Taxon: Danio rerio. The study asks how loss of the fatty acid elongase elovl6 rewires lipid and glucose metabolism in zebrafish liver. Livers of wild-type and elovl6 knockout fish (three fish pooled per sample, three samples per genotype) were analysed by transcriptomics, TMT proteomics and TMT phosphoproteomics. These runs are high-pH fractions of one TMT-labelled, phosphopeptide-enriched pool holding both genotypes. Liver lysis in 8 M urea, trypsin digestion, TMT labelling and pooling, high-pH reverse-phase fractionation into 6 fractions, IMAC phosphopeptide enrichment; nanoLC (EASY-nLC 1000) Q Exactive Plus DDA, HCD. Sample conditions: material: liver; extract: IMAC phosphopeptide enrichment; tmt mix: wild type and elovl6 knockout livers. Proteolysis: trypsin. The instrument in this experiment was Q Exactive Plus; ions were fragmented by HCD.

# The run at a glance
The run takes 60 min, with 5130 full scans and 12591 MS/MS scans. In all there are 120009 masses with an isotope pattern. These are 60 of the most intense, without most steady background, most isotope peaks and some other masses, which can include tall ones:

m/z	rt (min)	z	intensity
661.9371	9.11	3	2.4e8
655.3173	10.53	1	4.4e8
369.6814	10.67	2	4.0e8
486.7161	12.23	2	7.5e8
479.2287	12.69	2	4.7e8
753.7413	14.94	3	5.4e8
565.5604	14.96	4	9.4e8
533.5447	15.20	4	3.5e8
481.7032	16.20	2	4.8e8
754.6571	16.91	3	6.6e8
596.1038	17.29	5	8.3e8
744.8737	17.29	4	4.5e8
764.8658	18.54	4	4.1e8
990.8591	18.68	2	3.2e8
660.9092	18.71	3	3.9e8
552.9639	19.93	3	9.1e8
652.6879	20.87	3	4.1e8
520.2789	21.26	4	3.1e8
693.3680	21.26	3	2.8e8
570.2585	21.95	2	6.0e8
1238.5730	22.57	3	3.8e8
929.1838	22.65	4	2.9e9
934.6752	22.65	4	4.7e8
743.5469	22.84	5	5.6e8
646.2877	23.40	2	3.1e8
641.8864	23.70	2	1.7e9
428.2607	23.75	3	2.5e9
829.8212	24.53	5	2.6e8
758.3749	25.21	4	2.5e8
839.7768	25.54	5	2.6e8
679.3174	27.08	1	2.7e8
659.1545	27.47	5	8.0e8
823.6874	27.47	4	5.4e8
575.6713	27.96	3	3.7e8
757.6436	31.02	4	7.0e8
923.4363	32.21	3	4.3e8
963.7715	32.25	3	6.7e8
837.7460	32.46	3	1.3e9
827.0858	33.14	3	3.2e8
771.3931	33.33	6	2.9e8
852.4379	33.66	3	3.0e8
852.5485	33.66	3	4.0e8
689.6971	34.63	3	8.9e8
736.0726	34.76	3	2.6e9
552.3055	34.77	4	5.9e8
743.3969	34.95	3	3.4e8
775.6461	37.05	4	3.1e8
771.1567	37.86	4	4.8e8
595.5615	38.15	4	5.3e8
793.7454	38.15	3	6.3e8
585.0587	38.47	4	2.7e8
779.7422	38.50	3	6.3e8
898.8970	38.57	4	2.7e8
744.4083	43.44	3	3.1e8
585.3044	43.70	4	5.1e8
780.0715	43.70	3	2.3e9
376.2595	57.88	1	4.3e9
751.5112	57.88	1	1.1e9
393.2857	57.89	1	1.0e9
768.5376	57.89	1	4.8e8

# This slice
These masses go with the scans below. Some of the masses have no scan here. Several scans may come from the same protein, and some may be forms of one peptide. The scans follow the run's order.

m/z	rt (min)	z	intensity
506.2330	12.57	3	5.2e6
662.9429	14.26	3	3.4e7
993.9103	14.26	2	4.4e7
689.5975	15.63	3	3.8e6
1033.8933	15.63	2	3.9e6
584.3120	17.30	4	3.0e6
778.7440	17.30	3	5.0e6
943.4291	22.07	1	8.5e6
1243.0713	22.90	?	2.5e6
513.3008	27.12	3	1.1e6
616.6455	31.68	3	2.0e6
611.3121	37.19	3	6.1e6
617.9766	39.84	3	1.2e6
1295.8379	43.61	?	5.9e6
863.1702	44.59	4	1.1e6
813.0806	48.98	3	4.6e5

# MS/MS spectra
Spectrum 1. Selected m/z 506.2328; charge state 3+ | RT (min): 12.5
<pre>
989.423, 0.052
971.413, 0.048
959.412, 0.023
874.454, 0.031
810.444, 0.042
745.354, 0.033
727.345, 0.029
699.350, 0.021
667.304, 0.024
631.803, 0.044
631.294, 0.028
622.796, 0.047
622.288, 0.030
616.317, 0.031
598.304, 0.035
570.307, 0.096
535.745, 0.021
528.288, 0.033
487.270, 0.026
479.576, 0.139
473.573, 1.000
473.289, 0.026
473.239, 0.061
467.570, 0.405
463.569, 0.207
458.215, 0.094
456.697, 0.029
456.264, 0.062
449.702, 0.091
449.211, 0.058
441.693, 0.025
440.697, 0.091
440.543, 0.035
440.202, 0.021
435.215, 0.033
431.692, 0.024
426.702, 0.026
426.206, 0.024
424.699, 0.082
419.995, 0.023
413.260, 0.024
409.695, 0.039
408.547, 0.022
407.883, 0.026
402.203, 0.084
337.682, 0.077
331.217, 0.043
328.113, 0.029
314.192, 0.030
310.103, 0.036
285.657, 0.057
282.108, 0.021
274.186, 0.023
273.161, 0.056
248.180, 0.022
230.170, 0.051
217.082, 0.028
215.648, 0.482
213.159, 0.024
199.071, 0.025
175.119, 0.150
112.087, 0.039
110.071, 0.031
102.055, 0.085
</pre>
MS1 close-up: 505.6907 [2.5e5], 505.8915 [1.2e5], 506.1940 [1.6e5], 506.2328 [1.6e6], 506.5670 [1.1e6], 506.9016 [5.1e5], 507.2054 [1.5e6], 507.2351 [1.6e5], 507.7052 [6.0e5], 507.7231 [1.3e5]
Assignments: {"precursor-98^3": 473.57, "y3^2": 215.65, "y1": 175.12, "y7-17^2": 458.22, "imm E": 102.06, "y6^2": 402.20, "y5^2": 337.68, "y4^2": 273.16, "b7-98": 989.42, "whole tag": 230.17, "b9-98^2": 622.80, "b1": 331.22, "imm R-17": 112.09, "b5-98": 745.35, "y4-17": 528.29, "b4-98": 616.32, "y2-17": 314.19, "internal SE": 217.08, "b3-98": 487.27, "internal SE-18": 199.07, "y3-17": 413.26}
First choice: [TMT6plex]-TS[Phospho]SEEEDVRR, 35% or [TMT6plex]-TSS[Phospho]EEEDVRR, 35% or [TMT6plex]-T[Phospho]SSEEEDVRR, 30%
These differ only in where the modification sits.

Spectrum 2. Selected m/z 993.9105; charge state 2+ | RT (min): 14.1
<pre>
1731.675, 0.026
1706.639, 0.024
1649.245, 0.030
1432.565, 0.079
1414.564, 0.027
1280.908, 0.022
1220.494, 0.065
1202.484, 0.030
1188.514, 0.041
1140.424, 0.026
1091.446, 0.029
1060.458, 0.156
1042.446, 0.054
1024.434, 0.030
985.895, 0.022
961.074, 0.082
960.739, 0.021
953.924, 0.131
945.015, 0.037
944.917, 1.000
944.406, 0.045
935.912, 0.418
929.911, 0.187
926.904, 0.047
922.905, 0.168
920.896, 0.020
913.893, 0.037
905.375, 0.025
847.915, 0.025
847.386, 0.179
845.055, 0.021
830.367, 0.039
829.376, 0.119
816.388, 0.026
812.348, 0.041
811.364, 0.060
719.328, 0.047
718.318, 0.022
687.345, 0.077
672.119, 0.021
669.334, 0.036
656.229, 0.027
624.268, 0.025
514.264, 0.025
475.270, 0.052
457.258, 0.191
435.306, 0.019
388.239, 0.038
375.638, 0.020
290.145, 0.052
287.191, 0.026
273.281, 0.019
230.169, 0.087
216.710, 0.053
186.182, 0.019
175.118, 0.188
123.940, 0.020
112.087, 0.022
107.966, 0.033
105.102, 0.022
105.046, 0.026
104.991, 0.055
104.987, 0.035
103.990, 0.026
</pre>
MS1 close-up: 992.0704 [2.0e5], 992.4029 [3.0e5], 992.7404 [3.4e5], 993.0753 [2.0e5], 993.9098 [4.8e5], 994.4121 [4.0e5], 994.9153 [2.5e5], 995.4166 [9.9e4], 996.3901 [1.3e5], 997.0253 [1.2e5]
Assignments: {"precursor-98^2": 944.92, "b3-98": 457.26, "y1": 175.12, "y8": 847.39, "y8-18": 829.38, "whole tag": 230.17, "y13": 1432.57, "y11": 1220.49, "b8-98": 1042.45, "y2": 290.15, "y7": 719.33, "y9-18": 944.41, "y8-17": 830.37, "b2": 388.24, "b5-98": 669.33, "y11-18": 1202.48, "y10": 1091.45, "y13-18": 1414.56, "b1": 287.19, "b8": 1140.42, "imm R-17": 112.09}
First choice: [TMT6plex]-GTS[Phospho]PDEEDQPSASSDR, 85% or [TMT6plex]-GTSPDEEDQPSASS[Phospho]DR, 5% or [TMT6plex]-GTSPDEEDQPS[Phospho]ASSDR, 5%
These differ only in where the modification sits.

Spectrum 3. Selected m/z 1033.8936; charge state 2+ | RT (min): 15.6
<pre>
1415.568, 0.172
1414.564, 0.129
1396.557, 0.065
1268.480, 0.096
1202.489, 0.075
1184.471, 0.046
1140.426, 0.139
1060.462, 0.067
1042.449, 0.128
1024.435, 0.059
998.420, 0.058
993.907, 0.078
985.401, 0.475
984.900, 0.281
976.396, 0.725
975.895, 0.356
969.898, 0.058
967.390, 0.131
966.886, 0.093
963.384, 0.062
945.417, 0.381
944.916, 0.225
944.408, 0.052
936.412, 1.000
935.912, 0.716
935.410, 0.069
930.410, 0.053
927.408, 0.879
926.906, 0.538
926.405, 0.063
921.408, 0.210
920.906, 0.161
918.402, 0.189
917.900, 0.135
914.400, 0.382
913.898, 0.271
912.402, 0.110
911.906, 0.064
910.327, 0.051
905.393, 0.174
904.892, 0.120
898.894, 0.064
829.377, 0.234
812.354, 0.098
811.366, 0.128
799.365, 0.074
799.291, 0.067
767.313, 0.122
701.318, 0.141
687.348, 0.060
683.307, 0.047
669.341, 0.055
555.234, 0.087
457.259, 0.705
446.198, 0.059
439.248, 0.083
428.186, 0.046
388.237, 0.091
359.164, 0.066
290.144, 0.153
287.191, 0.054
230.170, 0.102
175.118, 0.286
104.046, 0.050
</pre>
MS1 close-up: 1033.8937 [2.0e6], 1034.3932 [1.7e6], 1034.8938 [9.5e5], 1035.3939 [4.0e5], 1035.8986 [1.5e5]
Relative to scan 2, the neutral mass is about 79.97 Da heavier. Shared peaks include that scan's b1, b2, b8, y1 and y2. Shifted by that mass: that scan's y7 to 799.29.
Assignments: {"b3-98": 457.26, "precursor-98^2+i": 985.40, "y1": 175.12, "precursor-98^2": 984.90, "y8-98": 829.38, "y13-98+i": 1415.57, "y2": 290.14, "y7-98": 701.32, "b8": 1140.43, "y13-98": 1414.56, "b8-98": 1042.45, "b5": 767.31, "whole tag": 230.17, "b9": 1268.48, "b2": 388.24, "b3": 555.23, "y11-98": 1202.49, "y7": 799.29, "y3-98": 359.16, "y4-98": 446.20, "b5-98": 669.34, "b1": 287.19, "y9-98": 944.41, "y8-17": 910.33}
First choice: [TMT6plex]-GTS[Phospho]PDEEDQPSASS[Phospho]DR, 90% or [TMT6plex]-GTS[Phospho]PDEEDQPSAS[Phospho]SDR, 5%
These differ only in where the modification sits.

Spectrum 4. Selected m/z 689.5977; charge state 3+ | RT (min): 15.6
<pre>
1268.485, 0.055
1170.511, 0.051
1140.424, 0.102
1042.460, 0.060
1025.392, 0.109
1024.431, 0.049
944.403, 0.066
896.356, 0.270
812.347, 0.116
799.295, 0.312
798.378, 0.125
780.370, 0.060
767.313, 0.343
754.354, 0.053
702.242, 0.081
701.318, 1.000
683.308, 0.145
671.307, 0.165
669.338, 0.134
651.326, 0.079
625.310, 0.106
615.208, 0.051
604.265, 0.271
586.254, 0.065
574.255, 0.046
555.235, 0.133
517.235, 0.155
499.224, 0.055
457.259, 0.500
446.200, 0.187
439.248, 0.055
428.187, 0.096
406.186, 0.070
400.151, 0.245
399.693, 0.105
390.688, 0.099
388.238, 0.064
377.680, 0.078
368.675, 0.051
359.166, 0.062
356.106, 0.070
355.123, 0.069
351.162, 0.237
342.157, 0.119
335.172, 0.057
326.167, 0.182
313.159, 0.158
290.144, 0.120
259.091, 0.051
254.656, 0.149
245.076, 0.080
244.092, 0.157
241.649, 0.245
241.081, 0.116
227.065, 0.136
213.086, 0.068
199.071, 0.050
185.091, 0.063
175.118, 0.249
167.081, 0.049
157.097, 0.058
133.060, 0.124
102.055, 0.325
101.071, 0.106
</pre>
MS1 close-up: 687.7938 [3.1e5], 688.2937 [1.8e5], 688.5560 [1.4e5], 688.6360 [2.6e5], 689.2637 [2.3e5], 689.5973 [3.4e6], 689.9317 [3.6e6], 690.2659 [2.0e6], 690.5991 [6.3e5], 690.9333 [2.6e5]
The same neutral mass as scan 3, in a different charge state and at about the same time. Shared peaks include that scan's b2, b3, b5, b8, b9, y1, y2 and y7.
Assignments: {"y7-98": 701.32, "b3-98": 457.26, "b5": 767.31, "imm E": 102.06, "y7": 799.30, "y6-98": 604.27, "b6": 896.36, "y1": 175.12, "y7^2": 400.15, "y7-98^2": 351.16, "y4-98": 446.20, "internal DQ": 244.09, "y5-98": 517.24, "internal DE-18": 227.07, "b5-98": 669.34, "b3": 555.24, "b6-98": 798.38, "y2": 290.14, "internal EE-18": 241.08, "b7": 1025.39, "imm Q": 101.07, "b8": 1140.42, "y6": 702.24, "internal DE": 245.08, "internal PD": 213.09, "y9-98": 944.40, "b2": 388.24, "internal PS": 185.09, "y3-98": 359.17, "internal PS-28": 157.10, "b9": 1268.49, "internal EE": 259.09, "y5": 615.21, "b9-98": 1170.51, "internal PS-18": 167.08}
First choice: [TMT6plex]-GTS[Phospho]PDEEDQPSASS[Phospho]DR, 95%

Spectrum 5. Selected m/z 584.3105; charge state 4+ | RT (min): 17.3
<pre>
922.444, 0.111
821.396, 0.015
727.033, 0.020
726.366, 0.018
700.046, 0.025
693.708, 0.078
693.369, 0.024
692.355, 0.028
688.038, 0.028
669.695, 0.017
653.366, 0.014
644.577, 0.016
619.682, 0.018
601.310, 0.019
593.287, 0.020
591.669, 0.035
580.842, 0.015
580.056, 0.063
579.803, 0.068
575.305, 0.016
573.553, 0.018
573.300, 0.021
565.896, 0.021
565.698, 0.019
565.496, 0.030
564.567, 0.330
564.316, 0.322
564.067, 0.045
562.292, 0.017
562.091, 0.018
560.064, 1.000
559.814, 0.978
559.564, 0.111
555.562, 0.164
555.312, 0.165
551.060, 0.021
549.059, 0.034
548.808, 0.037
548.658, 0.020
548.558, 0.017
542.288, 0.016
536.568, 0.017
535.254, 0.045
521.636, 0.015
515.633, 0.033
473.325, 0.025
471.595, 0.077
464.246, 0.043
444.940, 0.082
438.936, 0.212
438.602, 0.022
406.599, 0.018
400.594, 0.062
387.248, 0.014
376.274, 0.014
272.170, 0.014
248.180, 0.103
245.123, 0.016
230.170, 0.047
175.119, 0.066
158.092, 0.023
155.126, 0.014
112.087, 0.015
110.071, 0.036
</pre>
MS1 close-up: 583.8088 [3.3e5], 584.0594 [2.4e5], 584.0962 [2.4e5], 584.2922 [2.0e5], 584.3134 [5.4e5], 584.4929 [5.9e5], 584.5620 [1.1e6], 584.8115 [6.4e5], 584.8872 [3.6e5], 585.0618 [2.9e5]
Assignments: {"precursor-98^4+i": 560.06, "precursor-98^4": 559.81, "y8": 922.44, "b6^3": 471.60, "precursor-18^4": 579.80, "y1": 175.12, "precursor-17^4": 580.06, "whole tag": 230.17, "y4": 464.25, "y6": 692.36, "y1-17": 158.09, "y5": 593.29, "y2-17": 245.12, "y7": 821.40, "imm R-17": 112.09, "b3^2": 387.25}
First choice: [TMT6plex]-GK[TMT6plex]EK[TMT6plex]S[Phospho]DTEVETTSR, 95%

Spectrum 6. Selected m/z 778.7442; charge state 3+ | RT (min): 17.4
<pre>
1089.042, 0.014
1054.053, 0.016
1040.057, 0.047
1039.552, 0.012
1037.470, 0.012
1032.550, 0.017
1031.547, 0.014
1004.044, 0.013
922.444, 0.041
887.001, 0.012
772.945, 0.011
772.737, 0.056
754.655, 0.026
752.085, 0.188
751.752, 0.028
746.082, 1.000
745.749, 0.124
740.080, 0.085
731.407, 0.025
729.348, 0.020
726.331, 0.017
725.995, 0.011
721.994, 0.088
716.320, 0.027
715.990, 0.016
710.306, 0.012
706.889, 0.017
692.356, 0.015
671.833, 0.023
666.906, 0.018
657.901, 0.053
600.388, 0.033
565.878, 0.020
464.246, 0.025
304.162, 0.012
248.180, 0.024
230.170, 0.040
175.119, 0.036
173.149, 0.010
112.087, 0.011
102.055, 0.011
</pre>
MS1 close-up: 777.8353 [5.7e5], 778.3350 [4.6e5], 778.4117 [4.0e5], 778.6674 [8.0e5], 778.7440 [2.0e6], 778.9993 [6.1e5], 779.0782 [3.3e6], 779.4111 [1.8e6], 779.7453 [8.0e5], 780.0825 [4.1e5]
The same neutral mass as scan 5, at another charge and at about the same time. Shared peaks include scan 5's y1, y4, y6 and y8.
Assignments: {"precursor-98^3": 746.08, "precursor-18^3": 772.74, "b6-98^2": 657.90, "y8": 922.44, "whole tag": 230.17, "y1": 175.12, "b5-98^2": 600.39, "y4": 464.25, "b4^2": 565.88, "b6^2": 706.89, "y6": 692.36, "b10-98^2": 887.00, "y9": 1037.47, "imm E": 102.06, "imm R-17": 112.09, "b8-98^2": 772.95}
First choice: [TMT6plex]-GK[TMT6plex]EK[TMT6plex]S[Phospho]DTEVETTSR, 90%

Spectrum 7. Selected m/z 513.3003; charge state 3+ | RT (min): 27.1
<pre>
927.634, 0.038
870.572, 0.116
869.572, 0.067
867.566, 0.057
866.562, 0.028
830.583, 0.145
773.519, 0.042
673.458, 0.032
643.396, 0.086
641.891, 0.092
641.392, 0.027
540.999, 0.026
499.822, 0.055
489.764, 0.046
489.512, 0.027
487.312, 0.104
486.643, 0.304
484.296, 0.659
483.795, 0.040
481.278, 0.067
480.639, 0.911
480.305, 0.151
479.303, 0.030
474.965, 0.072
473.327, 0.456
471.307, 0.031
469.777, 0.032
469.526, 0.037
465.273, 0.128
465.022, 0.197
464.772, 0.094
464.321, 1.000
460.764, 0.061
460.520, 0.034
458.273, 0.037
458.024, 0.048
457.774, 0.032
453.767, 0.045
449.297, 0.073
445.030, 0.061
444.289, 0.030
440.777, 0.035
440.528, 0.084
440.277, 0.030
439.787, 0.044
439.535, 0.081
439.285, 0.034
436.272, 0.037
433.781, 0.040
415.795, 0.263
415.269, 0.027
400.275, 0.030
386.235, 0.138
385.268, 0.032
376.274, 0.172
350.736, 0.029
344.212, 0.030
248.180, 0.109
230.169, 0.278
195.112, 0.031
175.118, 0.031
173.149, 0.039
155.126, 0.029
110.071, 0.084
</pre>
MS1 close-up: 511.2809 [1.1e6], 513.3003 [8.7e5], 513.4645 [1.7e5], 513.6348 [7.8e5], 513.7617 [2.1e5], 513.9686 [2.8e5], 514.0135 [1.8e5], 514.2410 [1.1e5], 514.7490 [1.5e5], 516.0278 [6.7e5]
Assignments: {"precursor-98^3": 480.64, "b7-98^2": 484.30, "y2": 473.33, "whole tag": 230.17, "y1": 376.27, "b5^2": 386.24, "b6-18^2": 433.78, "b2-18": 439.29, "b1": 344.21, "b2-17": 440.28}
First choice: [TMT6plex]-NLTGRLT[Phospho]PK[TMT6plex], 95%

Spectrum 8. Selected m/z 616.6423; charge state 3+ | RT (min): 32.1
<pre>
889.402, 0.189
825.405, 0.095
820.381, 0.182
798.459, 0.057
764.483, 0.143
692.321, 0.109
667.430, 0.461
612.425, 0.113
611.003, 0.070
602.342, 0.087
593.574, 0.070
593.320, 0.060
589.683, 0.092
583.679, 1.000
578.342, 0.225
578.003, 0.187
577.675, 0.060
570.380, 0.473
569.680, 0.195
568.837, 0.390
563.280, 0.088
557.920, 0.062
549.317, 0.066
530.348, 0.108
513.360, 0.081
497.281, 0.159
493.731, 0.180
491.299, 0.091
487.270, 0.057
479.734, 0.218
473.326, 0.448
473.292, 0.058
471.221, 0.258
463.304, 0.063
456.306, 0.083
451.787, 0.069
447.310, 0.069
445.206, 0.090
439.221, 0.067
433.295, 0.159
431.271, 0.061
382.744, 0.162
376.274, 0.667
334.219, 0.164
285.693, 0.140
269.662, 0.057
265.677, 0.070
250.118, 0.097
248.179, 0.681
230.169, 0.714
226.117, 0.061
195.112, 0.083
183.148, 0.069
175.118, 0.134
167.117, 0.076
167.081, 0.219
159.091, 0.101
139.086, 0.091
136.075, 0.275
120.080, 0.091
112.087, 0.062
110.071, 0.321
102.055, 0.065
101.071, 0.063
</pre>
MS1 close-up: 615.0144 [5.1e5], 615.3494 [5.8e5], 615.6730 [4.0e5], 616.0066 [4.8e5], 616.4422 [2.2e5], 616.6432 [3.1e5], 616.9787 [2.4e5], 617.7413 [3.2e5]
Assignments: {"whole tag": 230.17, "y1": 376.27, "y3": 570.38, "y4": 667.43, "y2": 473.33, "b5-98": 889.40, "b4": 820.38, "y4^2": 334.22, "y5^2": 382.74, "y5": 764.48, "y3^2": 285.69, "b3": 692.32, "imm W": 159.09, "b2": 563.28, "imm E": 102.06, "imm Q": 101.07, "y6^2": 431.27}
First choice: [TMT6plex]-WM[Oxidation]EQS[Phospho]PPPPPK[TMT6plex], 99%

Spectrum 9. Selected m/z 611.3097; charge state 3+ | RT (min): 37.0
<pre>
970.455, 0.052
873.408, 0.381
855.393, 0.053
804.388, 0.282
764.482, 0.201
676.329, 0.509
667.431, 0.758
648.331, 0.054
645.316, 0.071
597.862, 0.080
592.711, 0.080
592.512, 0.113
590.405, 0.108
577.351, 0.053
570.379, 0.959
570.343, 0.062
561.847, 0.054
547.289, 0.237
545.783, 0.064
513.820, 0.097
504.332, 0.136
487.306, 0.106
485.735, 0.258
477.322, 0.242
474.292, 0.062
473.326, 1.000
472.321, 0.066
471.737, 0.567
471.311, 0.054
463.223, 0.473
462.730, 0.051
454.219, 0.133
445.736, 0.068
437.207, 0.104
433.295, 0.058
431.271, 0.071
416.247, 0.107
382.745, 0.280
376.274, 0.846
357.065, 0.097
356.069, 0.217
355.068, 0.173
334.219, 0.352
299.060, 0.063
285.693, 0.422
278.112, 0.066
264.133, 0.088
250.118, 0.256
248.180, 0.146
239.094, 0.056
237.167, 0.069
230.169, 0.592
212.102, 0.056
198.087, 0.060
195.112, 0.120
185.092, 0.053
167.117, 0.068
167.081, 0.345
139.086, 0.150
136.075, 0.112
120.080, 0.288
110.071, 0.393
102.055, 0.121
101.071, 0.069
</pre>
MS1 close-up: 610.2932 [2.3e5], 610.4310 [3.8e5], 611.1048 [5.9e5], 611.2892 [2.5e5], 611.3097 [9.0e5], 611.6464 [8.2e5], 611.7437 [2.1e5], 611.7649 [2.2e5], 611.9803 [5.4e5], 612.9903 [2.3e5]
Relative to scan 8, this peptide measures about 16.00 Da lighter. Shared peaks include scan 8's y2, y3, y3^2, y4, y4^2, y5, y5^2 and y6^2. Shifted by that mass: that scan's b2 to 547.29, b3 to 676.33, b4 to 804.39.
Assignments: {"y2": 473.33, "y3": 570.38, "y1": 376.27, "y4": 667.43, "whole tag": 230.17, "b3": 676.33, "y3^2": 285.69, "b5-98": 873.41, "y4^2": 334.22, "b4": 804.39, "y5^2": 382.75, "b2": 547.29, "y5": 764.48, "imm E": 102.06, "internal PP": 195.11, "b1": 416.25, "y6^2": 431.27, "y2^2": 237.17, "imm Q": 101.07, "internal PP-28": 167.12, "a3": 648.33, "b6-98": 970.46}
First choice: [TMT6plex]-WMEQS[Phospho]PPPPPK[TMT6plex], 99%

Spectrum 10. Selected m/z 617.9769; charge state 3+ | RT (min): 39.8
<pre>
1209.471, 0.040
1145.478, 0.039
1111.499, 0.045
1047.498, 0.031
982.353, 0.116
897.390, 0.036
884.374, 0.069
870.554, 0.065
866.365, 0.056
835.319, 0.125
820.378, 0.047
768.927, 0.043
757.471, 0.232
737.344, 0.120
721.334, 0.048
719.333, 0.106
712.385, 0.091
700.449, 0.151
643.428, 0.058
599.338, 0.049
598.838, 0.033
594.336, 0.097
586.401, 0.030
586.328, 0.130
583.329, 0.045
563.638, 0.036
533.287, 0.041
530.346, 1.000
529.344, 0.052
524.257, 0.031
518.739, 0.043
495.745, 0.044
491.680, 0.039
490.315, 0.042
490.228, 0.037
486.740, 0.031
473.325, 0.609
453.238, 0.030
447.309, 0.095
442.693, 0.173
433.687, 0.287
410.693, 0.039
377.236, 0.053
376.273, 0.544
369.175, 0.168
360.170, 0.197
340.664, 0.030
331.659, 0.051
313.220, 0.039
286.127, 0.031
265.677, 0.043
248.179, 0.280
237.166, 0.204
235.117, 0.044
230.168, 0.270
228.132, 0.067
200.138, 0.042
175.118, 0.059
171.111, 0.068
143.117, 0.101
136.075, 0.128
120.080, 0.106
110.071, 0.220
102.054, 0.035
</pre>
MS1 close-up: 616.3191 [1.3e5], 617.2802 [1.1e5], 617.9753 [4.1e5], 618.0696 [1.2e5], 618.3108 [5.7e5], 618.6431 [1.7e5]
Assignments: {"y3": 530.35, "y2": 473.33, "y1": 376.27, "whole tag": 230.17, "y6": 757.47, "y2^2": 237.17, "y5": 700.45, "b5": 835.32, "b5-98": 737.34, "b6": 982.35, "imm F": 120.08, "internal LG-28": 143.12, "b6-98": 884.37, "internal LG": 171.11, "internal LGG": 228.13, "y7": 870.55, "y4": 643.43, "b1": 377.24, "b9-98": 1111.50, "y3^2": 265.68, "b3-98": 533.29, "b9": 1209.47, "b9-64": 1145.48}
First choice: [TMT6plex]-FSS[Phospho]M[Oxidation]GM[Oxidation]LGGIGPK[TMT6plex], 60% or [TMT6plex]-FS[Phospho]SM[Oxidation]GM[Oxidation]LGGIGPK[TMT6plex], 35%
These differ only in where the modification sits.

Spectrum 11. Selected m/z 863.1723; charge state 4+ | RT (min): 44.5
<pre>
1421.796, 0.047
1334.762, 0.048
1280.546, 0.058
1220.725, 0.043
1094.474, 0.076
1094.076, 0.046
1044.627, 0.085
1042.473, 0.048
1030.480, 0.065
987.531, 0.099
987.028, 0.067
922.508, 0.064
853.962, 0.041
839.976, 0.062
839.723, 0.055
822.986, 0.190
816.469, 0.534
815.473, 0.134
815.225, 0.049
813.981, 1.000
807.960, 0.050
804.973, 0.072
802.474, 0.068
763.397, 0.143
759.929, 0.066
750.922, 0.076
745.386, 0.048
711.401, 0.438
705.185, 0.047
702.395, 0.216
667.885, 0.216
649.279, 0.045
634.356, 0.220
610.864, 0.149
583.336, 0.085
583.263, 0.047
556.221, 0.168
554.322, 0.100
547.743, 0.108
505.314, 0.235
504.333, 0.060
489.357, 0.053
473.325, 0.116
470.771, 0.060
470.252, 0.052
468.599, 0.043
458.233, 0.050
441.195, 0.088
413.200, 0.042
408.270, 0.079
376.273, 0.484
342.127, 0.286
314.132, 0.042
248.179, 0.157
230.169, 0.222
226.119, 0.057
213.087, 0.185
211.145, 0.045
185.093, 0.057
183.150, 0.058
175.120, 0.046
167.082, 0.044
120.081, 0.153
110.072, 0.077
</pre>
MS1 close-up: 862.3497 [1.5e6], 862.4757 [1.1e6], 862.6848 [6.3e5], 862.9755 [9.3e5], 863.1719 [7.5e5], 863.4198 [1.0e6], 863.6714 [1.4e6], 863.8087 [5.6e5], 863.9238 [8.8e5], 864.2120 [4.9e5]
Assignments: {"b10^2": 816.47, "y1": 376.27, "b8^2": 711.40, "internal PDE": 342.13, "y2": 505.31, "whole tag": 230.17, "y3": 634.36, "b7^2": 667.89, "b8-18^2": 702.40, "internal PD": 213.09, "internal PDEVD": 556.22, "b6^2": 610.86, "y4": 763.40, "y7-98^2": 547.74, "b5^2": 554.32, "b13^2+i": 987.53, "internal PDEV": 441.20, "b3^2": 408.27, "b9-18^2": 750.92, "y7-98": 1094.47, "b13^2": 987.03, "b9^2": 759.93, "b12^2": 922.51, "internal PL-28": 183.15, "y9-98": 1280.55, "internal SP": 185.09, "b10-17^2": 807.96, "b7": 1334.76, "y4-18": 745.39, "y8-98^2": 583.26, "b8": 1421.80, "b15^2": 1094.08, "internal PL": 211.15, "internal SP-18": 167.08, "b6": 1220.73}
First choice: [TMT6plex]-K[TMT6plex]LDEYLNSPLPDEVDADS[Phospho]M[Oxidation]EEEK[TMT6plex], 99%

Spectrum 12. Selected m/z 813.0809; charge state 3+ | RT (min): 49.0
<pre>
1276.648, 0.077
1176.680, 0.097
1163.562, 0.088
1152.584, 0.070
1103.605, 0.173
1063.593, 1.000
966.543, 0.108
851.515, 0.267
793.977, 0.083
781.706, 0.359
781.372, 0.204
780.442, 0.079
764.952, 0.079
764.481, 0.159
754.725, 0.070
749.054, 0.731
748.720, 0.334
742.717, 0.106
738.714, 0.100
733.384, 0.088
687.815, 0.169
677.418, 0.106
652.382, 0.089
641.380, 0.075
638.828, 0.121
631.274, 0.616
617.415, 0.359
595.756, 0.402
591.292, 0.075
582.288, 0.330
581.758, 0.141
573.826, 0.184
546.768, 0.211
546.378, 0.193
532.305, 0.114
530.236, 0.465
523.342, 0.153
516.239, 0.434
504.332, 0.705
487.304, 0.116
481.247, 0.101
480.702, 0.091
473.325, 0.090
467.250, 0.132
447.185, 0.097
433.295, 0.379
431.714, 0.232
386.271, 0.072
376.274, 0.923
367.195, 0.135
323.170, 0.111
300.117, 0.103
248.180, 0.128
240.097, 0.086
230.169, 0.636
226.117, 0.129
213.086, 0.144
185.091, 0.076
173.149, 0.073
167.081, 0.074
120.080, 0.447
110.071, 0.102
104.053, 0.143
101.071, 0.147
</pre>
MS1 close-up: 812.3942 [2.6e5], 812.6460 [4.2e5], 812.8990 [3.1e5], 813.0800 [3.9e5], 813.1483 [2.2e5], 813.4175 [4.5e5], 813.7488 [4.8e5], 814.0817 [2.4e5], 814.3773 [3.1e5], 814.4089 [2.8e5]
Assignments: -
First choice: not identified

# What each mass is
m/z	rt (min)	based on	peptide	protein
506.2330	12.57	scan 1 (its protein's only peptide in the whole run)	[TMT6plex]-TS[Phospho]SEEEDVRR (site uncertain)	ppip5k2 (rests on one peptide)
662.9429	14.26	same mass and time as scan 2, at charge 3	[TMT6plex]-GTS[Phospho]PDEEDQPSASSDR (site uncertain)	clic5b
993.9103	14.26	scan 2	[TMT6plex]-GTS[Phospho]PDEEDQPSASSDR (site uncertain)	clic5b
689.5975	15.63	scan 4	[TMT6plex]-GTS[Phospho]PDEEDQPSASS[Phospho]DR	clic5b
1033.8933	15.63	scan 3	[TMT6plex]-GTS[Phospho]PDEEDQPSASS[Phospho]DR (site uncertain)	clic5b
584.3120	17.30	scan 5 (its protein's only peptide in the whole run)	[TMT6plex]-GK[TMT6plex]EK[TMT6plex]S[Phospho]DTEVETTSR	rxrgb (rests on one peptide)
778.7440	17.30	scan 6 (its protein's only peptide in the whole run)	[TMT6plex]-GK[TMT6plex]EK[TMT6plex]S[Phospho]DTEVETTSR	rxrgb (rests on one peptide)
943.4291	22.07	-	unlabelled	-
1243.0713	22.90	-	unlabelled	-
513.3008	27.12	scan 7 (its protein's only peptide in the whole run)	[TMT6plex]-NLTGRLT[Phospho]PK[TMT6plex]	tshz1 (rests on one peptide)
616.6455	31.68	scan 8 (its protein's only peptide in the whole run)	[TMT6plex]-WM[Oxidation]EQS[Phospho]PPPPPK[TMT6plex]	custos (rests on one peptide)
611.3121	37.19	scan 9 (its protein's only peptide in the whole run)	[TMT6plex]-WMEQS[Phospho]PPPPPK[TMT6plex]	custos (rests on one peptide)
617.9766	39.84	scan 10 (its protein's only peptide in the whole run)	[TMT6plex]-FSS[Phospho]M[Oxidation]GM[Oxidation]LGGIGPK[TMT6plex] (site uncertain)	mylkb (rests on one peptide)
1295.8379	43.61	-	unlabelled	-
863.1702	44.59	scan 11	[TMT6plex]-K[TMT6plex]LDEYLNSPLPDEVDADS[Phospho]M[Oxidation]EEEK[TMT6plex]	clic5b
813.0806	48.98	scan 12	unlabelled	-

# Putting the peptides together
- Scans 2, 3, 4 and 11: 2 peptides of Chloride intracellular channel protein (clic5b, Q6NXB5). These scans cover residues 67-82 and 305-327 of its 408 residues.